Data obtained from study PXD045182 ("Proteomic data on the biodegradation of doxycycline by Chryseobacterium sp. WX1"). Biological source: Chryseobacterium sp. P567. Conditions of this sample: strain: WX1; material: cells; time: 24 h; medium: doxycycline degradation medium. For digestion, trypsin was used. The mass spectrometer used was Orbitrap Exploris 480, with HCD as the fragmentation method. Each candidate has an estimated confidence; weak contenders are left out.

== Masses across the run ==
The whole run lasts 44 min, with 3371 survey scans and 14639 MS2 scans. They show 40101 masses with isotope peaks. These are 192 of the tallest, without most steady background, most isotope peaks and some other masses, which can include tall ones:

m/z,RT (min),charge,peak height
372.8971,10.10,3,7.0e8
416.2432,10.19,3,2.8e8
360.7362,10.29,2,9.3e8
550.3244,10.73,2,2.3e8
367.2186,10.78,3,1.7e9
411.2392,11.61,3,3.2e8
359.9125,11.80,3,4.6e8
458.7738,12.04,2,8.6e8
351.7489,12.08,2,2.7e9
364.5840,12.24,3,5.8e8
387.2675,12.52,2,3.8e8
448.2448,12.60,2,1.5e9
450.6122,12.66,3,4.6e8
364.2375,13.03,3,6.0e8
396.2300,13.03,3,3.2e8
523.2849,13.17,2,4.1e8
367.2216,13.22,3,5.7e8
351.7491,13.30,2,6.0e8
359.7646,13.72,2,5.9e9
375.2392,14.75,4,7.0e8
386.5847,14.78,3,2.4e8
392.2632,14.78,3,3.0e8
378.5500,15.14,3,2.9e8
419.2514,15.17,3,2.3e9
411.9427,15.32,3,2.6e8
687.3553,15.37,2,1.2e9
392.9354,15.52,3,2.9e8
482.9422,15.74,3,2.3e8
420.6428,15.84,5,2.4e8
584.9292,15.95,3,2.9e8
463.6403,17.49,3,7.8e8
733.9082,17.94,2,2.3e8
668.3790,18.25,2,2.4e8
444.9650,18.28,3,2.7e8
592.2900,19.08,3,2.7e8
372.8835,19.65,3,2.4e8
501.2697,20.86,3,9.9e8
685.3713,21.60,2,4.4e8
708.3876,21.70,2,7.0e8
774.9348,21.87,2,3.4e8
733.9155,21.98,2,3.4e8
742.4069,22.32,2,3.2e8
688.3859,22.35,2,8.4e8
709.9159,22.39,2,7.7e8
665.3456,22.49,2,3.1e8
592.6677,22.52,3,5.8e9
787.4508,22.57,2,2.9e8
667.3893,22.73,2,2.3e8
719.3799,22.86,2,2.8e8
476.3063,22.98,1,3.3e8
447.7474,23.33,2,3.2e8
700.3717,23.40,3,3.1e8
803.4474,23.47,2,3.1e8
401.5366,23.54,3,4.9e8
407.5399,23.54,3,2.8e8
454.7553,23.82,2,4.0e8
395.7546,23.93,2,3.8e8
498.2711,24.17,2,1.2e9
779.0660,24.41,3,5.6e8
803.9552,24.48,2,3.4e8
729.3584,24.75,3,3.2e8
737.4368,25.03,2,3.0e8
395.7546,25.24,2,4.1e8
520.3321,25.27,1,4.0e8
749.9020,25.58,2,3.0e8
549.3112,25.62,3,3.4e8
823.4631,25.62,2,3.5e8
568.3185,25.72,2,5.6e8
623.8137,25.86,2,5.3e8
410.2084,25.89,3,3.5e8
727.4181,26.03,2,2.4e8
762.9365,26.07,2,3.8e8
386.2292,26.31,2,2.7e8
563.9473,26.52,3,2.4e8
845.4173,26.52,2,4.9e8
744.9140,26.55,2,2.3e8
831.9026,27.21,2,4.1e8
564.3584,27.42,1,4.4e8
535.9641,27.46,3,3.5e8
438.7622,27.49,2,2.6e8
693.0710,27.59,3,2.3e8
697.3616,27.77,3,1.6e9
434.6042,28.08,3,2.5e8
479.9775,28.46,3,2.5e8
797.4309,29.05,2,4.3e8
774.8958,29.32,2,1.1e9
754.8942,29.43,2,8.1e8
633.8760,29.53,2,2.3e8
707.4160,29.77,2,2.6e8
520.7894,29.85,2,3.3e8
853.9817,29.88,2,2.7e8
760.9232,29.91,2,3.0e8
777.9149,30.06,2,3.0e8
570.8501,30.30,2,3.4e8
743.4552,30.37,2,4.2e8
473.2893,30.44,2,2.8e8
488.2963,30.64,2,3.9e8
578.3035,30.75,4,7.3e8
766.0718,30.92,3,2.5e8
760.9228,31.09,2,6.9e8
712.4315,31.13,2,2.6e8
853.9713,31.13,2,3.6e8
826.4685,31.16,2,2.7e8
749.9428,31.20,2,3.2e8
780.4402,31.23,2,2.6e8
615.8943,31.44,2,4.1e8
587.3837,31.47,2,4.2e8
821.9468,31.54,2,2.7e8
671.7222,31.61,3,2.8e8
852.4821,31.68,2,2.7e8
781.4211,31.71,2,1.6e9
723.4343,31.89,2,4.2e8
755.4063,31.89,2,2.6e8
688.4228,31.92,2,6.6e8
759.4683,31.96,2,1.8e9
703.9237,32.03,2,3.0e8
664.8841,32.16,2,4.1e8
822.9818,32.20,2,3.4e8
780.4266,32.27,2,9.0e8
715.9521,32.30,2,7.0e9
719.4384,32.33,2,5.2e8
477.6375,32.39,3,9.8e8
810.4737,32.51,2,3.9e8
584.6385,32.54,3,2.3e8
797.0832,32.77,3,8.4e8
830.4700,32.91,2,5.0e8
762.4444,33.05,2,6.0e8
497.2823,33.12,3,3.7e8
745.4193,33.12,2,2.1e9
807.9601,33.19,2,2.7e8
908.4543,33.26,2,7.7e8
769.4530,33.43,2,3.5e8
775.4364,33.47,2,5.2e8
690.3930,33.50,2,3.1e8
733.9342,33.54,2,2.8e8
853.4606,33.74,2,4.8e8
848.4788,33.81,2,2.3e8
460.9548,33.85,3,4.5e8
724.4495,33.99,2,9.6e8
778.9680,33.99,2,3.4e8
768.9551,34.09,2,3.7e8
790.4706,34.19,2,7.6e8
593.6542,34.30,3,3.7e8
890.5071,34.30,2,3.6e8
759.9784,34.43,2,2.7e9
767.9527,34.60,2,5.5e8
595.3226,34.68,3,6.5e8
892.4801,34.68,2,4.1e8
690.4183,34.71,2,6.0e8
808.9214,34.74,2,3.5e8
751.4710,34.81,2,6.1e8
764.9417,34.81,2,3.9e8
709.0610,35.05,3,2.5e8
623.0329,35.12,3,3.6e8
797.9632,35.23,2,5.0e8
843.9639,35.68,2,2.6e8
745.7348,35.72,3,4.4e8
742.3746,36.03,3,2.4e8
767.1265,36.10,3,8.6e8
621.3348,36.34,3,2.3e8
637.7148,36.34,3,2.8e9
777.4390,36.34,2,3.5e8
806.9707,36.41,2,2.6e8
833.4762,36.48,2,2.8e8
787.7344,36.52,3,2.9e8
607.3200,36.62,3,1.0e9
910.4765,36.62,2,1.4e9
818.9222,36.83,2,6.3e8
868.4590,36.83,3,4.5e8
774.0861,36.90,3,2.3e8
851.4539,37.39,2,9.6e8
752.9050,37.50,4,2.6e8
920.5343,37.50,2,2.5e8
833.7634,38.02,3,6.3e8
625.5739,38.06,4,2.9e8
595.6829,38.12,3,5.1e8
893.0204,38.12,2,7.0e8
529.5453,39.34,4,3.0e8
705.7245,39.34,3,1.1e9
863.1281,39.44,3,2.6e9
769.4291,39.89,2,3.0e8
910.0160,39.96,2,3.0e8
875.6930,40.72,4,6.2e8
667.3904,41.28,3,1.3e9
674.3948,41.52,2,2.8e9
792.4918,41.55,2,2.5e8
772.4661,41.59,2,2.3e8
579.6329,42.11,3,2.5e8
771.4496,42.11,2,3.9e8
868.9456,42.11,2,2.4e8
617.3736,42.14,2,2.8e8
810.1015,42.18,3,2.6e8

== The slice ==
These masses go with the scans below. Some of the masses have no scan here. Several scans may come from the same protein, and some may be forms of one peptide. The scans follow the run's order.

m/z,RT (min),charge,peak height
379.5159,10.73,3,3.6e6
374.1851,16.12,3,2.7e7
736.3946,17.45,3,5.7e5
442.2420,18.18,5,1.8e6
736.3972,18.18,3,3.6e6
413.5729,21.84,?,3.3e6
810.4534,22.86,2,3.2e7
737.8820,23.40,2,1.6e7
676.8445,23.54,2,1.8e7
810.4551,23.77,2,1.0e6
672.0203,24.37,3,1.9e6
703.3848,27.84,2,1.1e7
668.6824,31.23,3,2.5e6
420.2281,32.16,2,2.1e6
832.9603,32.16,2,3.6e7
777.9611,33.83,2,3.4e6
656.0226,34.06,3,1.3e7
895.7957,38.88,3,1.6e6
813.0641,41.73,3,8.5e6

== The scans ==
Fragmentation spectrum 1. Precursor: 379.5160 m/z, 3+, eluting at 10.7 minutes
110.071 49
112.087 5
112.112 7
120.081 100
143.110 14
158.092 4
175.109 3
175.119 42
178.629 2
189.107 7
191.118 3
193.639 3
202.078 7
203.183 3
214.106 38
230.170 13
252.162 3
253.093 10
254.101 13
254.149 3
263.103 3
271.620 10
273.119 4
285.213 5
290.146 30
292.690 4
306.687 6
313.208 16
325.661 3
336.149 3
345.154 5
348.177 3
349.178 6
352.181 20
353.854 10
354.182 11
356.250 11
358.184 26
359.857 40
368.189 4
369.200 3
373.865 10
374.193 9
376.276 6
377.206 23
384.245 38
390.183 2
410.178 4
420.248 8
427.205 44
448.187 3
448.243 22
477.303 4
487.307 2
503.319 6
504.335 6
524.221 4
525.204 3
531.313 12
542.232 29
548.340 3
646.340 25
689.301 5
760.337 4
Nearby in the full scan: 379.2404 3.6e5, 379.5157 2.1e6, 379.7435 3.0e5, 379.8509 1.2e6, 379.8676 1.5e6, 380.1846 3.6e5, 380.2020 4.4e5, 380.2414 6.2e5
Possible identities:
#1 (tmt)-M(ox)AFDHDR [99%]
Source protein: NUDIX domain-containing protein (EG352_01725, A0AAD0YSG6, Chryseobacterium indologenes)
Annotation:
y1: 175.119
y2: 290.146
y3: 427.205
y3++: 214.106
y4: 542.232
y4++: 271.620
y5: 689.301
y5++: 345.154
y6: 760.337
b1: 377.206
b2: 448.243
y1-NH3: 158.092
y2-NH3: 273.119
y3-NH3: 410.178
y4-H2O: 524.221
y4-NH3: 525.204
y4-NH3++: 263.103
y5-H2O++: 336.149
b2-CH4SO: 384.245
b3-CH4SO: 531.313
b4-CH4SO: 646.340
a2: 420.248
precursor-CH4SO+++: 358.184
int(DH): 253.093
immonium H: 110.071
immonium R-NH3: 112.087
immonium F: 120.081
cleaved tag: 230.170

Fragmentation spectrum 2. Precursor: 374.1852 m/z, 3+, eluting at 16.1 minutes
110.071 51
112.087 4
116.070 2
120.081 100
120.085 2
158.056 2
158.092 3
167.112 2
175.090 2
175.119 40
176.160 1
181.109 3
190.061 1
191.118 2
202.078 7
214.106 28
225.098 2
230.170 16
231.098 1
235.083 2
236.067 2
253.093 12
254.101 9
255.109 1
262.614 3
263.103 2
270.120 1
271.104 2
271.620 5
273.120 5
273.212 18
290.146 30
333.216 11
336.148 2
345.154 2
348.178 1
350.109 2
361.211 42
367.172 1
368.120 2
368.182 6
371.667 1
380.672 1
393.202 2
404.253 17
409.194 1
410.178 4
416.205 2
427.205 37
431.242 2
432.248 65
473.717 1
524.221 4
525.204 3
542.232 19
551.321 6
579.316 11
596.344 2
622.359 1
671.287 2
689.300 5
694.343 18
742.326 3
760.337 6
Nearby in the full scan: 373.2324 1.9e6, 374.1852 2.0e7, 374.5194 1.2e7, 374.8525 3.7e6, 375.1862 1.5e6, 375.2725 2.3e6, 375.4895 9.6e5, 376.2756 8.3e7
Compared with scan 1, the neutral mass is about 15.99 Da lighter. Recurring here: scan 1's y2, y3, y3++, y4, y4++, y5, y5++ and y6. Shifted by that mass: that scan's b1 to 361.211, b2 to 432.248.
Possible identities:
#1 (tmt)-MAFDHDR [99%]
Source protein: NUDIX domain-containing protein (EG352_01725, A0AAD0YSG6, Chryseobacterium indologenes)
Annotation:
y1: 175.119
y2: 290.146
y3: 427.205
y3++: 214.106
y4: 542.232
y4++: 271.620
y5: 689.300
y5++: 345.154
y6: 760.337
y6++: 380.672
b1: 361.211
b2: 432.248
b3: 579.316
b4: 694.343
b5++: 416.205
b6++: 473.717
y1-NH3: 158.092
y2-NH3: 273.120
y3-H2O: 409.194
y3-NH3: 410.178
y4-H2O: 524.221
y4-NH3: 525.204
y4-H2O++: 262.614
y4-NH3++: 263.103
y5-H2O: 671.287
y5-H2O++: 336.148
y6-H2O: 742.326
y6-H2O++: 371.667
a1: 333.216
a2: 404.253
a3: 551.321
precursor-H2O+++: 368.182
int(DH-CO): 225.098
int(DH): 253.093
int(DHD): 368.120
immonium H: 110.071
immonium R-NH3: 112.087
immonium F: 120.081
cleaved tag: 230.170

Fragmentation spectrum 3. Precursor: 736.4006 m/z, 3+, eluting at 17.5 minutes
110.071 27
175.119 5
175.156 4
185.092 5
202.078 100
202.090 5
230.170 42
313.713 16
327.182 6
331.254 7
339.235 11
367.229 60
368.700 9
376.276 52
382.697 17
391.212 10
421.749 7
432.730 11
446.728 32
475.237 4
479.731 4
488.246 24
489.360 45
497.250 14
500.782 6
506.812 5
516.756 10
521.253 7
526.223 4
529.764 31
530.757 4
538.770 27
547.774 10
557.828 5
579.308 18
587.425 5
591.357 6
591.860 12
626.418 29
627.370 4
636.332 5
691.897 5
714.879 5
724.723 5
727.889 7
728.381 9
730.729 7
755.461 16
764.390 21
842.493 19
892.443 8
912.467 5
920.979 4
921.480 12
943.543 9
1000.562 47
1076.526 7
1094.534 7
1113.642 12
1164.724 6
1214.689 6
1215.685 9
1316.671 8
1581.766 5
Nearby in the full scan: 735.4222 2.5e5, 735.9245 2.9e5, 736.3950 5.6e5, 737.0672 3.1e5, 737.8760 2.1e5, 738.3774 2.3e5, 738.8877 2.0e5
Possible identities:
#1 (tmt)-HPN(deam)GQQTTIGTSEHLK(tmt) [98%]
Source protein: Peptidase M16 (AOB46_09135, A0A0N0IWD5, Chryseobacterium indologenes)
Annotation:
y1: 376.276
y2: 489.360
y3: 626.418
y3++: 313.713
y4: 755.461
y5: 842.493
y5++: 421.749
y6: 943.543
y7: 1000.562
y7++: 500.782
y8: 1113.642
y9: 1214.689
y15++: 920.979
b1: 367.229
b3: 579.308
b4: 636.332
b5: 764.390
b5++: 382.697
b6: 892.443
b6++: 446.728
b7++: 497.250
b8: 1094.534
b8++: 547.774
b13: 1581.766
y15-NH3++: 912.467
b7-H2O++: 488.246
b8-H2O: 1076.526
b8-H2O++: 538.770
a1: 339.235
precursor-NH3+++: 730.729
int(PN(deam)GQQ): 526.223
immonium H: 110.071
cleaved tag: 230.170
y9 13C: 1215.685

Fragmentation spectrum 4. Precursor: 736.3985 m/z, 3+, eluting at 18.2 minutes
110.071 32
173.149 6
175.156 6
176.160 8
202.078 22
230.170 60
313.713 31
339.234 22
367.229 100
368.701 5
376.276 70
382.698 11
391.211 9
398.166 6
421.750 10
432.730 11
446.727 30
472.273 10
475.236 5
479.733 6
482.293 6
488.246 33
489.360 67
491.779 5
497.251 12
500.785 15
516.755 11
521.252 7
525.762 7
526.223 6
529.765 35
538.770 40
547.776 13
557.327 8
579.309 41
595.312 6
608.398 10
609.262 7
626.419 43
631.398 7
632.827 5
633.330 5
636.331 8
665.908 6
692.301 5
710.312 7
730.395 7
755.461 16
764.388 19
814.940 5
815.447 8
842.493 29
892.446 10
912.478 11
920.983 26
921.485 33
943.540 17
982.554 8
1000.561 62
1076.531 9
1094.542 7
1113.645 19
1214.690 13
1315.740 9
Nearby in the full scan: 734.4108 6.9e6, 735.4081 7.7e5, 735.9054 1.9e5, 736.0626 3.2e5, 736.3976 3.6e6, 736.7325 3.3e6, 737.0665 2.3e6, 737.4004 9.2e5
The same precursor as scan 3. Shared peaks include scan 3's y5, y5++, y6, y7, y7++, y8, y9 and y15++.
Possible identities:
#1 (tmt)-HPN(deam)GQQTTIGTSEHLK(tmt) [99%]
Source protein: Peptidase M16 (AOB46_09135, A0A0N0IWD5, Chryseobacterium indologenes)
Annotation:
y1: 376.276
y2: 489.360
y3: 626.419
y3++: 313.713
y4: 755.461
y5: 842.493
y5++: 421.750
y6: 943.540
y6++: 472.273
y7: 1000.561
y7++: 500.785
y8: 1113.645
y8++: 557.327
y9: 1214.690
y10: 1315.740
y13++: 814.940
y15++: 920.983
b1: 367.229
b3: 579.309
b4: 636.331
b5: 764.388
b5++: 382.698
b6: 892.446
b6++: 446.727
b7++: 497.251
b8: 1094.542
b8++: 547.776
b10++: 632.827
y7-H2O: 982.554
y7-H2O++: 491.779
y15-NH3++: 912.478
b7-H2O++: 488.246
b8-H2O: 1076.531
b8-H2O++: 538.770
b9-H2O++: 595.312
a1: 339.234
precursor-H2O+++: 730.395
int(PN(deam)GQ): 398.166
int(PN(deam)GQQ): 526.223
immonium H: 110.071
cleaved tag: 230.170
b10++ 13C: 633.330
y13++ 13C: 815.447
y15++ 13C: 921.485

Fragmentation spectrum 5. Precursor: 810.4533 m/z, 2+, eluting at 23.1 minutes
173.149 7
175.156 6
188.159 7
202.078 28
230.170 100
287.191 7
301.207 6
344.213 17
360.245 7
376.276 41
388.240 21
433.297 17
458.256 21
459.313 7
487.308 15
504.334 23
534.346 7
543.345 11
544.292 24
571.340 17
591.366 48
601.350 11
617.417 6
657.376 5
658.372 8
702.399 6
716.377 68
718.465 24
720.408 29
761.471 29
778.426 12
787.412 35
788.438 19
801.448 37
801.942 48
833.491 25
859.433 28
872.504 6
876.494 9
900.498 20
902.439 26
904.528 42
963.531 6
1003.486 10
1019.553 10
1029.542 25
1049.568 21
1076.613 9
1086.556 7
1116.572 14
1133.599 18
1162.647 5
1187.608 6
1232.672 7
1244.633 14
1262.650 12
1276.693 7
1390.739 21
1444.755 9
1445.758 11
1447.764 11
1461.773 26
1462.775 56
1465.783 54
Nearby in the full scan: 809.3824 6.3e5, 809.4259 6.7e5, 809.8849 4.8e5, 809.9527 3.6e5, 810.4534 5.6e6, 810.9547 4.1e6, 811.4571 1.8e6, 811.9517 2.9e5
Possible identities:
#1 (tmt)-GTVNDAIEGTGK(tmt) [99%]
Source protein: Outer membrane protein beta-barrel domain-containing protein (EU348_13410, A0A411DP24, Chryseobacterium indologenes)
Annotation:
y1: 376.276
y2: 433.297
y3: 534.346
y4: 591.366
y5: 720.408
y6: 833.491
y7: 904.528
y8: 1019.553
y9: 1133.599
y10: 1232.672
b1: 287.191
b2: 388.240
b3: 487.308
b4: 601.350
b5: 716.377
b6: 787.412
b7: 900.498
b8: 1029.542
b9: 1086.556
b10: 1187.608
b11: 1244.633
y5-H2O: 702.399
y9-NH3: 1116.572
a2: 360.245
a3: 459.313
a7: 872.504
precursor-H2O++: 801.448
precursor-NH3++: 801.942
cleaved tag: 230.170

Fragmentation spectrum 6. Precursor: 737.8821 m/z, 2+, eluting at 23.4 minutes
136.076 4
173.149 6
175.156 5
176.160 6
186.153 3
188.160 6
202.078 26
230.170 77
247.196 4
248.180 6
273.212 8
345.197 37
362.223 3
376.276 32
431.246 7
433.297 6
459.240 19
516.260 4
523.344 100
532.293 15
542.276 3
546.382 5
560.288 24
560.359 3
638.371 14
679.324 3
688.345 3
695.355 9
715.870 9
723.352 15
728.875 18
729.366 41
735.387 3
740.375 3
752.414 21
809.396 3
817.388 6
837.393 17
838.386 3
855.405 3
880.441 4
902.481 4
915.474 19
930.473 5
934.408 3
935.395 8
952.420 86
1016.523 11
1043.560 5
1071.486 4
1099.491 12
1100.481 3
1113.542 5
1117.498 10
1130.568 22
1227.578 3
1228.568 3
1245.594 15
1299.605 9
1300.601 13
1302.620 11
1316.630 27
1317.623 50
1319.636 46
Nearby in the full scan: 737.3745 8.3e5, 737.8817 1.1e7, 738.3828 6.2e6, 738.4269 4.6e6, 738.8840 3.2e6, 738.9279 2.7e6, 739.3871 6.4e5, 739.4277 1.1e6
Possible identities:
#1 (tmt)-DNTYNDFK(tmt) [99%]
Source protein: Outer membrane protein beta-barrel domain-containing protein (EU348_13410, A0A411DP24, Chryseobacterium indologenes)
Annotation:
y1: 376.276
y2: 523.344
y3: 638.371
y4: 752.414
y5: 915.474
y6: 1016.523
y7: 1130.568
b1: 345.197
b2: 459.240
b3: 560.288
b4: 723.352
b5: 837.393
b6: 952.420
b7: 1099.491
y4-NH3: 735.387
y7-NH3: 1113.542
b3-H2O: 542.276
b6-H2O: 934.408
b6-NH3: 935.395
a2: 431.246
a3: 532.293
a4: 695.355
a5: 809.396
precursor-H2O++: 728.875
precursor-NH3++: 729.366
immonium Y: 136.076
cleaved tag: 230.170
Probable co-eluting peptide: (tmt)-GGQSEEIIGK(tmt), 2+, precursor 738.43. Ions: y2 433.297, y3 546.382, b5 688.345, b6 817.388, b7 930.473, b8 1043.560

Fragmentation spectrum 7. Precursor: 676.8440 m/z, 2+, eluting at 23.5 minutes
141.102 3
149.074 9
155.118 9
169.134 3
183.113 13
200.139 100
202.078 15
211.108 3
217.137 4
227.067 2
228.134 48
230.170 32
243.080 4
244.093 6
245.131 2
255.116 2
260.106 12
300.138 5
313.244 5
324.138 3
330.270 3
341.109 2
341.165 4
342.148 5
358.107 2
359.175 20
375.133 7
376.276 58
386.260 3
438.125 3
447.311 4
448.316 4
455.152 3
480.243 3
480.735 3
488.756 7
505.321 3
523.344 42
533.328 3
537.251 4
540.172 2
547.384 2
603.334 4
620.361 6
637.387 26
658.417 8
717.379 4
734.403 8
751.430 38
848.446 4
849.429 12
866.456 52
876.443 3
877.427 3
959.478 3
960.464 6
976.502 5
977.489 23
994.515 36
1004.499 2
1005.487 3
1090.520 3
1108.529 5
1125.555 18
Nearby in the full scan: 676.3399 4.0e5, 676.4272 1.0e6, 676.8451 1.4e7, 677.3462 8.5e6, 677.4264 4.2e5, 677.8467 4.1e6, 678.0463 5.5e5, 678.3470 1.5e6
Possible identities:
#1 NLMQDNNFK(tmt) [99%]
Source protein: NTF2-like N-terminal transpeptidase (EU348_18255, A0A411DRM0, Chryseobacterium indologenes)
Annotation:
y1: 376.276
y2: 523.344
y3: 637.387
y4: 751.430
y5: 866.456
y6: 994.515
y7: 1125.555
b2: 228.134
b3: 359.175
y3-NH3: 620.361
y4-NH3: 734.403
y5-H2O: 848.446
y5-NH3: 849.429
y6-H2O: 976.502
y6-NH3: 977.489
y6-H2O++: 488.756
y7-NH3: 1108.529
b2-NH3: 211.108
b3-H2O: 341.165
b3-NH3: 342.148
a2: 200.139
int(LM-CO): 217.137
int(QD): 244.093
int(LM): 245.131
int(MQ): 260.106
int(MQD): 375.133
cleaved tag: 230.170

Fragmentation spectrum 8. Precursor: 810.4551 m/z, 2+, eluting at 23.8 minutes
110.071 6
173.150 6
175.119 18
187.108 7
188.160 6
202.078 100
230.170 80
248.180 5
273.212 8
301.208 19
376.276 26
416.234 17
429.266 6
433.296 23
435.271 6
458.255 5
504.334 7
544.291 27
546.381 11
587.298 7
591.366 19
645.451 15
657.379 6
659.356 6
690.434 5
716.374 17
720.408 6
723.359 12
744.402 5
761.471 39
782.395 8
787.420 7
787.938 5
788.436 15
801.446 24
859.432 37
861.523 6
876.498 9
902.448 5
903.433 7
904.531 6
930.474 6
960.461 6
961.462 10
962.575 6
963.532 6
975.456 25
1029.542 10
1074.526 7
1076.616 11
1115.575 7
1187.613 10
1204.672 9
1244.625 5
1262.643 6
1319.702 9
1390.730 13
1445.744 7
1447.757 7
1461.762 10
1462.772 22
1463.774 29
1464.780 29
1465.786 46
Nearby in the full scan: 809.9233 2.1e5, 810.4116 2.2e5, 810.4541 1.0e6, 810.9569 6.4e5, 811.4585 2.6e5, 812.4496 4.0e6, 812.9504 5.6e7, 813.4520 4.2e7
Same precursor as scan 5. The peaks in common include that scan's b8, b10, b11, y1, y2, y4, y5 and y7.
Possible identities:
#1 (tmt)-GTVNDAIEGTGK(tmt) [99%]
Source protein: Outer membrane protein beta-barrel domain-containing protein (EU348_13410, A0A411DP24, Chryseobacterium indologenes)
Annotation:
y1: 376.276
y2: 433.296
y4: 591.366
y5: 720.408
y7: 904.531
b5: 716.374
b6: 787.420
b8: 1029.542
b10: 1187.613
b11: 1244.625
precursor-H2O++: 801.446
cleaved tag: 230.170

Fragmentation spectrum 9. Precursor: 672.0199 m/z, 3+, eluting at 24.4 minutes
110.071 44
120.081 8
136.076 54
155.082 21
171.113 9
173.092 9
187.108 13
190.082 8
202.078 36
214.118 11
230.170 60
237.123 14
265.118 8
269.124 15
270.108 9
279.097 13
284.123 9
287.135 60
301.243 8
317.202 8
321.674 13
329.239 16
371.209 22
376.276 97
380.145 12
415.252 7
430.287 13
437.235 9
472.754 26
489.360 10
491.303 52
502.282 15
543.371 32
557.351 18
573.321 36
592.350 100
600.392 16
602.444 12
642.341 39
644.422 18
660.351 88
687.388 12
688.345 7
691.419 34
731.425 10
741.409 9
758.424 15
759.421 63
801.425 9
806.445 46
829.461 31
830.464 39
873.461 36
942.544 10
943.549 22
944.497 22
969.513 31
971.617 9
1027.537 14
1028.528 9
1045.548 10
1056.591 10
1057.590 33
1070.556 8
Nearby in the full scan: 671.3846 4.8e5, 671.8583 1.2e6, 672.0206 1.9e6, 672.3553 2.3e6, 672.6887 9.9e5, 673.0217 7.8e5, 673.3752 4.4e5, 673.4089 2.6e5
Possible identities:
#1 (tmt)-ANSASVNATYDVTDK(tmt) [99%]
Source protein: NTF2-like N-terminal transpeptidase (EU348_18255, A0A411DRM0, Chryseobacterium indologenes)
Annotation:
y1: 376.276
y2: 491.303
y3: 592.350
y4: 691.419
y5: 806.445
y6: 969.513
y7: 1070.556
b2: 415.252
b3: 502.282
b4: 573.321
b5: 660.351
b6: 759.421
b7: 873.461
b8: 944.497
b9: 1045.548
b5-H2O: 642.341
b6-H2O: 741.409
b9-H2O: 1027.537
b9-NH3: 1028.528
a6: 731.425
int(AT-H2O): 155.082
int(AT): 173.092
int(SV): 187.108
int(VN): 214.118
int(TY-CO): 237.123
int(TY): 265.118
int(NAT-H2O): 269.124
int(YD): 279.097
int(NAT): 287.135
int(TYD): 380.145
immonium Y: 136.076
cleaved tag: 230.170

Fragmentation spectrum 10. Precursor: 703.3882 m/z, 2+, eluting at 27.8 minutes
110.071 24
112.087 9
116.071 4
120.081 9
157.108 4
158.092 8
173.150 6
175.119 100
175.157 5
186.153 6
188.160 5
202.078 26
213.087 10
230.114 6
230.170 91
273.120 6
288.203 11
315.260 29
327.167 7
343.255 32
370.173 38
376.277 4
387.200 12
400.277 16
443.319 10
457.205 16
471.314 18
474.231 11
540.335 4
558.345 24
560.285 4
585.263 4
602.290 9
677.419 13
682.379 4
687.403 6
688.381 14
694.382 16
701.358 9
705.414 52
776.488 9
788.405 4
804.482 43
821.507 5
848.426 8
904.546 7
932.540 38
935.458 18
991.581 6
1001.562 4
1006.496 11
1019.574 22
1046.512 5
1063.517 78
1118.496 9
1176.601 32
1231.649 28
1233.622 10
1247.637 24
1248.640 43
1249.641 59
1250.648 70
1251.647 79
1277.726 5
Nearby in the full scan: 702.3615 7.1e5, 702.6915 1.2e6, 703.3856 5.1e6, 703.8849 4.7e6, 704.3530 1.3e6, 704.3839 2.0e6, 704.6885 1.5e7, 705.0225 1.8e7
Possible identities:
#1 (tmt)-LGASFVQSPDR [99%]
Source protein: TonB-dependent receptor (EG352_14390, A0AAD0Z0J5, Chryseobacterium indologenes)
Annotation:
y1: 175.119
y3: 387.200
y4: 474.231
y5: 602.290
y6: 701.358
y7: 848.426
y8: 935.458
y9: 1006.496
y10: 1063.517
b1: 343.255
b2: 400.277
b3: 471.314
b4: 558.345
b5: 705.414
b6: 804.482
b7: 932.540
b8: 1019.574
b10: 1231.649
y1-H2O: 157.108
y1-NH3: 158.092
y2-NH3: 273.120
y3-NH3: 370.173
y4-NH3: 457.205
y5-NH3: 585.263
b4-H2O: 540.335
b5-H2O: 687.403
b8-H2O: 1001.562
a1: 315.260
a3: 443.319
a5: 677.419
a6: 776.488
a7: 904.546
a8: 991.581
precursor-H2O++: 694.382
int(PD): 213.087
immonium R-NH3: 112.087
immonium F: 120.081
cleaved tag: 230.170

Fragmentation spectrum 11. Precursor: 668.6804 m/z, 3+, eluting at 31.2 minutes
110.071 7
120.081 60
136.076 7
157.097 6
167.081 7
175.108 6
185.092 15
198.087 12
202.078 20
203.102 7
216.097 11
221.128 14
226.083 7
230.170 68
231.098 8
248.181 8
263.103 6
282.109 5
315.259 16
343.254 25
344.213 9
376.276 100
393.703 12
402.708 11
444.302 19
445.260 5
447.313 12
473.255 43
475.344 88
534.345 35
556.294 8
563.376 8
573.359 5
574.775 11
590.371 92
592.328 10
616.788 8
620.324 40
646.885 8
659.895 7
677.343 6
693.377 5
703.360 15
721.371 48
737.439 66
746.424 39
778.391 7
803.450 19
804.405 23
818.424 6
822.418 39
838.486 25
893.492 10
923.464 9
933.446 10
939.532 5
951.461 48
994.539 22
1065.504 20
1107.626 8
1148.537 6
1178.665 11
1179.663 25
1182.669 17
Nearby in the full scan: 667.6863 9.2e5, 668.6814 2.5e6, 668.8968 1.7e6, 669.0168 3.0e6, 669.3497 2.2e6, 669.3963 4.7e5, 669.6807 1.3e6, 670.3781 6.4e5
Possible identities:
#1 (tmt)-NEFTTENTTFDVK(tmt) [99%]
Source protein: Outer membrane protein beta-barrel domain-containing protein (EU348_13410, A0A411DP24, Chryseobacterium indologenes)
Annotation:
y1: 376.276
y2: 475.344
y3: 590.371
y4: 737.439
y5: 838.486
y6: 939.532
b1: 344.213
b2: 473.255
b3: 620.324
b4: 721.371
b5: 822.418
b6: 951.461
b7: 1065.504
b4-H2O: 703.360
b5-H2O: 804.405
b6-H2O: 933.446
b8-H2O: 1148.537
a2: 445.260
a3: 592.328
a4: 693.377
a6: 923.464
int(TT-CO): 175.108
int(TT-H2O): 185.092
int(NT-H2O): 198.087
int(TT): 203.102
int(NT): 216.097
int(TE): 231.098
int(FD): 263.103
immonium F: 120.081
cleaved tag: 230.170

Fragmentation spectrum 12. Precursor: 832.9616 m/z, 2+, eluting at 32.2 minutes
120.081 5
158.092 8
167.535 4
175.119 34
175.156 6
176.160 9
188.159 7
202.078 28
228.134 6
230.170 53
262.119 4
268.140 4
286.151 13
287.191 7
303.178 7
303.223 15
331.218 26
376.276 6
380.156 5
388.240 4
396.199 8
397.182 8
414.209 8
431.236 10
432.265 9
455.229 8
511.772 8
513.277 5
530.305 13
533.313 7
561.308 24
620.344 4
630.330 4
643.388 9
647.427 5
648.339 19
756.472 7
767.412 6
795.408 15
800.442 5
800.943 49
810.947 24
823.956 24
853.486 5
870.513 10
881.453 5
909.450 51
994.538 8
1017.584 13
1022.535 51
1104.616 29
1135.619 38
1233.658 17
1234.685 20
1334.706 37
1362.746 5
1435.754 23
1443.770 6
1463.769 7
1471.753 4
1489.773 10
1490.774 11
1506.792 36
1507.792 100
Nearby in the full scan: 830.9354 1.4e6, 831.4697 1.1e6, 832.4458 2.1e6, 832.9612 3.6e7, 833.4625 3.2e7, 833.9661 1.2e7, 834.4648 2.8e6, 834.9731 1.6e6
Possible identities:
#1 (tmt)-TTESFNLIVQQR [99%]
Source protein: histidine kinase (EU348_17770, A0A411DRG4, Chryseobacterium indologenes)
Annotation:
y1: 175.119
y2: 303.178
y3: 431.236
y4: 530.305
y5: 643.388
y6: 756.472
y7: 870.513
y8: 1017.584
y9: 1104.616
y10: 1233.658
y11: 1334.706
b1: 331.218
b2: 432.265
b3: 561.308
b4: 648.339
b5: 795.408
b6: 909.450
b7: 1022.535
b8: 1135.619
b9: 1234.685
b10: 1362.746
y1-NH3: 158.092
y2-NH3: 286.151
y3-NH3: 414.209
y4-NH3: 513.277
y7-NH3: 853.486
b4-H2O: 630.330
a1: 303.223
a3: 533.313
a4: 620.344
a5: 767.412
a6: 881.453
a7: 994.538
precursor-H2O++: 823.956
int(NL): 228.134
int(FN): 262.119
immonium F: 120.081
cleaved tag: 230.170

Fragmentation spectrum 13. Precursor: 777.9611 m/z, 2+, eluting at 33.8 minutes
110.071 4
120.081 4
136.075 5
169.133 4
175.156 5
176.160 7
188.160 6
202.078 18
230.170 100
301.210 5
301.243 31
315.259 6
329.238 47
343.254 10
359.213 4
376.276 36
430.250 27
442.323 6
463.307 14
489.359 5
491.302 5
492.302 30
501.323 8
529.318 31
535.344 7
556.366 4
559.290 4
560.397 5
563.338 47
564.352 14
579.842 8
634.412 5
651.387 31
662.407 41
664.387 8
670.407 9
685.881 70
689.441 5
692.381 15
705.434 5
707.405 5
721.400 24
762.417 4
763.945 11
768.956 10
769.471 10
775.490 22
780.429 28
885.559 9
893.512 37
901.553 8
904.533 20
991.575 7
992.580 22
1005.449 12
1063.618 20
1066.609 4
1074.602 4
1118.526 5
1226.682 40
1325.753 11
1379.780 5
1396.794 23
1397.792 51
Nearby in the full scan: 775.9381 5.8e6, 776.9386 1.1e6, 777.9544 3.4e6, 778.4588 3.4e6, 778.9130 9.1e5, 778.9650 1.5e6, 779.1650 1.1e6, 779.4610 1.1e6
Possible identities:
#1 (tmt)-VYAVLESTSK(tmt) [99%]
Source protein: histidine kinase (EU348_17770, A0A411DRG4, Chryseobacterium indologenes)
Annotation:
y1: 376.276
y2: 463.307
y3: 564.352
y4: 651.387
y5: 780.429
y6: 893.512
y7: 992.580
y8: 1063.618
y9: 1226.682
b1: 329.238
b2: 492.302
b3: 563.338
b4: 662.407
b5: 775.490
b6: 904.533
y5-H2O: 762.417
b8-H2O: 1074.602
a1: 301.243
a3: 535.344
a4: 634.412
precursor-H2O++: 768.956
immonium Y: 136.075
cleaved tag: 230.170

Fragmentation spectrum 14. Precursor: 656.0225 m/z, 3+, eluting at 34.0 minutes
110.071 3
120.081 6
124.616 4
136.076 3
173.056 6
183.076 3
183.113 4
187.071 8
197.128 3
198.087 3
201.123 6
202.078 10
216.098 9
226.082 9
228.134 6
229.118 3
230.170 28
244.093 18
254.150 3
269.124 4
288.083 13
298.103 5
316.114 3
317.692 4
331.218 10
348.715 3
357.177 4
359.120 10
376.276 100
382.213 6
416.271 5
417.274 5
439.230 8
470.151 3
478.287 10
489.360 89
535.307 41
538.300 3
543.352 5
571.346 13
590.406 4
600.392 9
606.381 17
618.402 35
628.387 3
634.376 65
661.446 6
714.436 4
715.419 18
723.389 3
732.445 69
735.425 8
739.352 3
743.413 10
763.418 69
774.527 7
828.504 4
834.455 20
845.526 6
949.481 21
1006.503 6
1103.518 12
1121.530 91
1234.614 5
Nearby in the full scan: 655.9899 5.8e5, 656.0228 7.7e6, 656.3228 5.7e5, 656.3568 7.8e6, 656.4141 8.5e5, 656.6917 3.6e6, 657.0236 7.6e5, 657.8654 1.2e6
Possible identities:
#1 (tmt)-TFGVEADGDINELK(tmt) [99%]
Source protein: NTF2-like N-terminal transpeptidase (EU348_18255, A0A411DRM0, Chryseobacterium indologenes)
Annotation:
y1: 376.276
y2: 489.360
y3: 618.402
y4: 732.445
y5: 845.526
b1: 331.218
b2: 478.287
b3: 535.307
b4: 634.376
b5: 763.418
b6: 834.455
b7: 949.481
b8: 1006.503
b9: 1121.530
b10: 1234.614
y3-H2O: 600.392
y4-H2O: 714.436
y4-NH3: 715.419
y5-NH3: 828.504
b9-H2O: 1103.518
a4: 606.381
a5: 735.425
int(DG): 173.056
int(AD): 187.071
int(VE-CO): 201.123
int(NE-CO): 216.098
int(NE-H2O): 226.082
int(IN): 228.134
int(VE): 229.118
int(NE): 244.093
int(DGD): 288.083
int(EAD-H2O): 298.103
int(EAD): 316.114
int(INE): 357.177
int(ADGD): 359.120
immonium F: 120.081
cleaved tag: 230.170

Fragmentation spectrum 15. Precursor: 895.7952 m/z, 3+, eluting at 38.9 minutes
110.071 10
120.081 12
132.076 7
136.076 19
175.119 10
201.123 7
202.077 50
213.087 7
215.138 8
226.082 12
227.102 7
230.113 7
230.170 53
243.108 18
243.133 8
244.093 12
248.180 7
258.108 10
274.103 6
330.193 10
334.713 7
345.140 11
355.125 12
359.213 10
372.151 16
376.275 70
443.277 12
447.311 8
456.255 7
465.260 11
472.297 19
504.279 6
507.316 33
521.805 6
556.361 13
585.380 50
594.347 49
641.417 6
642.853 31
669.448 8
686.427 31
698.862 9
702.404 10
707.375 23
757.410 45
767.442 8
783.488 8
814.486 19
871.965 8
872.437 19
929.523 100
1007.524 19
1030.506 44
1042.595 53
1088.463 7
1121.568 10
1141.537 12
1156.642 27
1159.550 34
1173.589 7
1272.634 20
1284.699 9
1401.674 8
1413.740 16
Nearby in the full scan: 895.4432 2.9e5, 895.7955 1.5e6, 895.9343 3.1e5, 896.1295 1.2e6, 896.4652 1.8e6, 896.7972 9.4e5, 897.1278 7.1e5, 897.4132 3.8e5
Possible identities:
#1 (tmt)-ELLTQDINQEIETGDYSMK(tmt) [99%]
Source protein: histidine kinase (EU348_17770, A0A411DRG4, Chryseobacterium indologenes)
Annotation:
y1: 376.275
y2: 507.316
y3: 594.347
y4: 757.410
y5: 872.437
y7: 1030.506
y8: 1159.550
y9: 1272.634
y10: 1401.674
b1: 359.213
b2: 472.297
b3: 585.380
b4: 686.427
b5: 814.486
b7: 1042.595
b8: 1156.642
b9: 1284.699
b10: 1413.740
y8-H2O: 1141.537
int(LT): 215.138
int(TQ): 230.113
int(NQ): 243.108
int(EI): 243.133
int(QD): 244.093
int(QE): 258.108
int(TGD): 274.103
int(TQD): 345.140
int(NQE): 372.151
immonium Y: 136.076
cleaved tag: 230.170

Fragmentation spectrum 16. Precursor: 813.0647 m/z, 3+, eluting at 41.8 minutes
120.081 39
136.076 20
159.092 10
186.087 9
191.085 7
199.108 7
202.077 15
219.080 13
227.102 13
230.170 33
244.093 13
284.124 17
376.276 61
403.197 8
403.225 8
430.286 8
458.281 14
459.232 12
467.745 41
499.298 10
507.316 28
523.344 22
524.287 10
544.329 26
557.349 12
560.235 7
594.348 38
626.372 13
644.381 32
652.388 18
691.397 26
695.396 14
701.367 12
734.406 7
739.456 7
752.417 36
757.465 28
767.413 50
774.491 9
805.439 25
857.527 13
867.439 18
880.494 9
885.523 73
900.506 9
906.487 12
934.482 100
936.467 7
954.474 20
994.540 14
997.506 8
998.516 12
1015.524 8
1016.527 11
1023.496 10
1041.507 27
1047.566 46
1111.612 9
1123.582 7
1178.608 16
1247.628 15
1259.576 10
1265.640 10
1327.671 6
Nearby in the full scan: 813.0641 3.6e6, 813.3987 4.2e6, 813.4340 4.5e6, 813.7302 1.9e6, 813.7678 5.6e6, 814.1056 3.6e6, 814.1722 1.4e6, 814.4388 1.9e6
Possible identities:
#1 (tmt)-ALNFNELM(ox)SMSSDGTSMK(tmt) [99%]
Source protein: DUF4252 domain-containing protein (EU348_01530, A0A411DTZ6, Chryseobacterium indologenes)
Annotation:
y1: 376.276
y2: 507.316
y3: 594.348
y4: 695.396
y5: 752.417
y6: 867.439
y7: 954.474
y8: 1041.507
y10: 1259.576
b8: 1178.608
b9: 1265.640
y5-H2O: 734.406
y7-H2O: 936.467
y8-H2O: 1023.496
b9-H2O: 1247.628
immonium F: 120.081
cleaved tag: 230.170

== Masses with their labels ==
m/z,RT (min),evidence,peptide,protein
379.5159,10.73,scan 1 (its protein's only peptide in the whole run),(tmt)-M(ox)AFDHDR,NUDIX domain-containing protein (A0AAD0YSG6) (rests on one peptide)
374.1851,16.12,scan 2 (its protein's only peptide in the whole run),(tmt)-MAFDHDR,NUDIX domain-containing protein (A0AAD0YSG6) (rests on one peptide)
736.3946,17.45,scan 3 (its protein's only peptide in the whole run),(tmt)-HPN(deam)GQQTTIGTSEHLK(tmt),Peptidase M16 (A0A0N0IWD5) (rests on one peptide)
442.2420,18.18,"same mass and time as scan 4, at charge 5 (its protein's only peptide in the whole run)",(tmt)-HPN(deam)GQQTTIGTSEHLK(tmt),Peptidase M16 (A0A0N0IWD5) (rests on one peptide)
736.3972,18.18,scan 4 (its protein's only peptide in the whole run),(tmt)-HPN(deam)GQQTTIGTSEHLK(tmt),Peptidase M16 (A0A0N0IWD5) (rests on one peptide)
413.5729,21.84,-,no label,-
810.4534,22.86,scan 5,(tmt)-GTVNDAIEGTGK(tmt),Outer membrane protein beta-barrel domain-containing protein (A0A411DP24)
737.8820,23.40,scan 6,(tmt)-DNTYNDFK(tmt),Outer membrane protein beta-barrel domain-containing protein (A0A411DP24)
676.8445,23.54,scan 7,NLMQDNNFK(tmt),NTF2-like N-terminal transpeptidase (A0A411DRM0)
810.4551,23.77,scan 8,(tmt)-GTVNDAIEGTGK(tmt),Outer membrane protein beta-barrel domain-containing protein (A0A411DP24)
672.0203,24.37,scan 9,(tmt)-ANSASVNATYDVTDK(tmt),NTF2-like N-terminal transpeptidase (A0A411DRM0)
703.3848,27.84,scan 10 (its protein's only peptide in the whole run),(tmt)-LGASFVQSPDR,TonB-dependent receptor (A0AAD0Z0J5) (rests on one peptide)
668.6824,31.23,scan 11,(tmt)-NEFTTENTTFDVK(tmt),Outer membrane protein beta-barrel domain-containing protein (A0A411DP24)
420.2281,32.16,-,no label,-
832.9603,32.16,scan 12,(tmt)-TTESFNLIVQQR,histidine kinase (A0A411DRG4)
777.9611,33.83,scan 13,(tmt)-VYAVLESTSK(tmt),histidine kinase (A0A411DRG4)
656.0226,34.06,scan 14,(tmt)-TFGVEADGDINELK(tmt),NTF2-like N-terminal transpeptidase (A0A411DRM0)
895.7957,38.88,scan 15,(tmt)-ELLTQDINQEIETGDYSMK(tmt),histidine kinase (A0A411DRG4)
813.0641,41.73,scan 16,(tmt)-ALNFNELM(ox)SMSSDGTSMK(tmt),DUF4252 domain-containing protein (A0A411DTZ6)

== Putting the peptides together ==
- Scans 5, 6, 8 and 11: 3 peptides of Outer membrane protein beta-barrel domain-containing protein (EU348_13410, A0A411DP24, Chryseobacterium indologenes). These scans cover residues 42-53, 85-97 and 131-138 of its 203 residues.
- Scans 7, 9 and 14: 3 peptides of NTF2-like N-terminal transpeptidase (EU348_18255, A0A411DRM0, Chryseobacterium indologenes). These scans cover residues 59-72, 190-198 and 357-371 of its 399 residues.
- Scans 12, 13 and 15: 3 peptides of histidine kinase (EU348_17770, A0A411DRG4, Chryseobacterium indologenes). These scans cover residues 43-52, 141-159 and 375-386 of its 514 residues.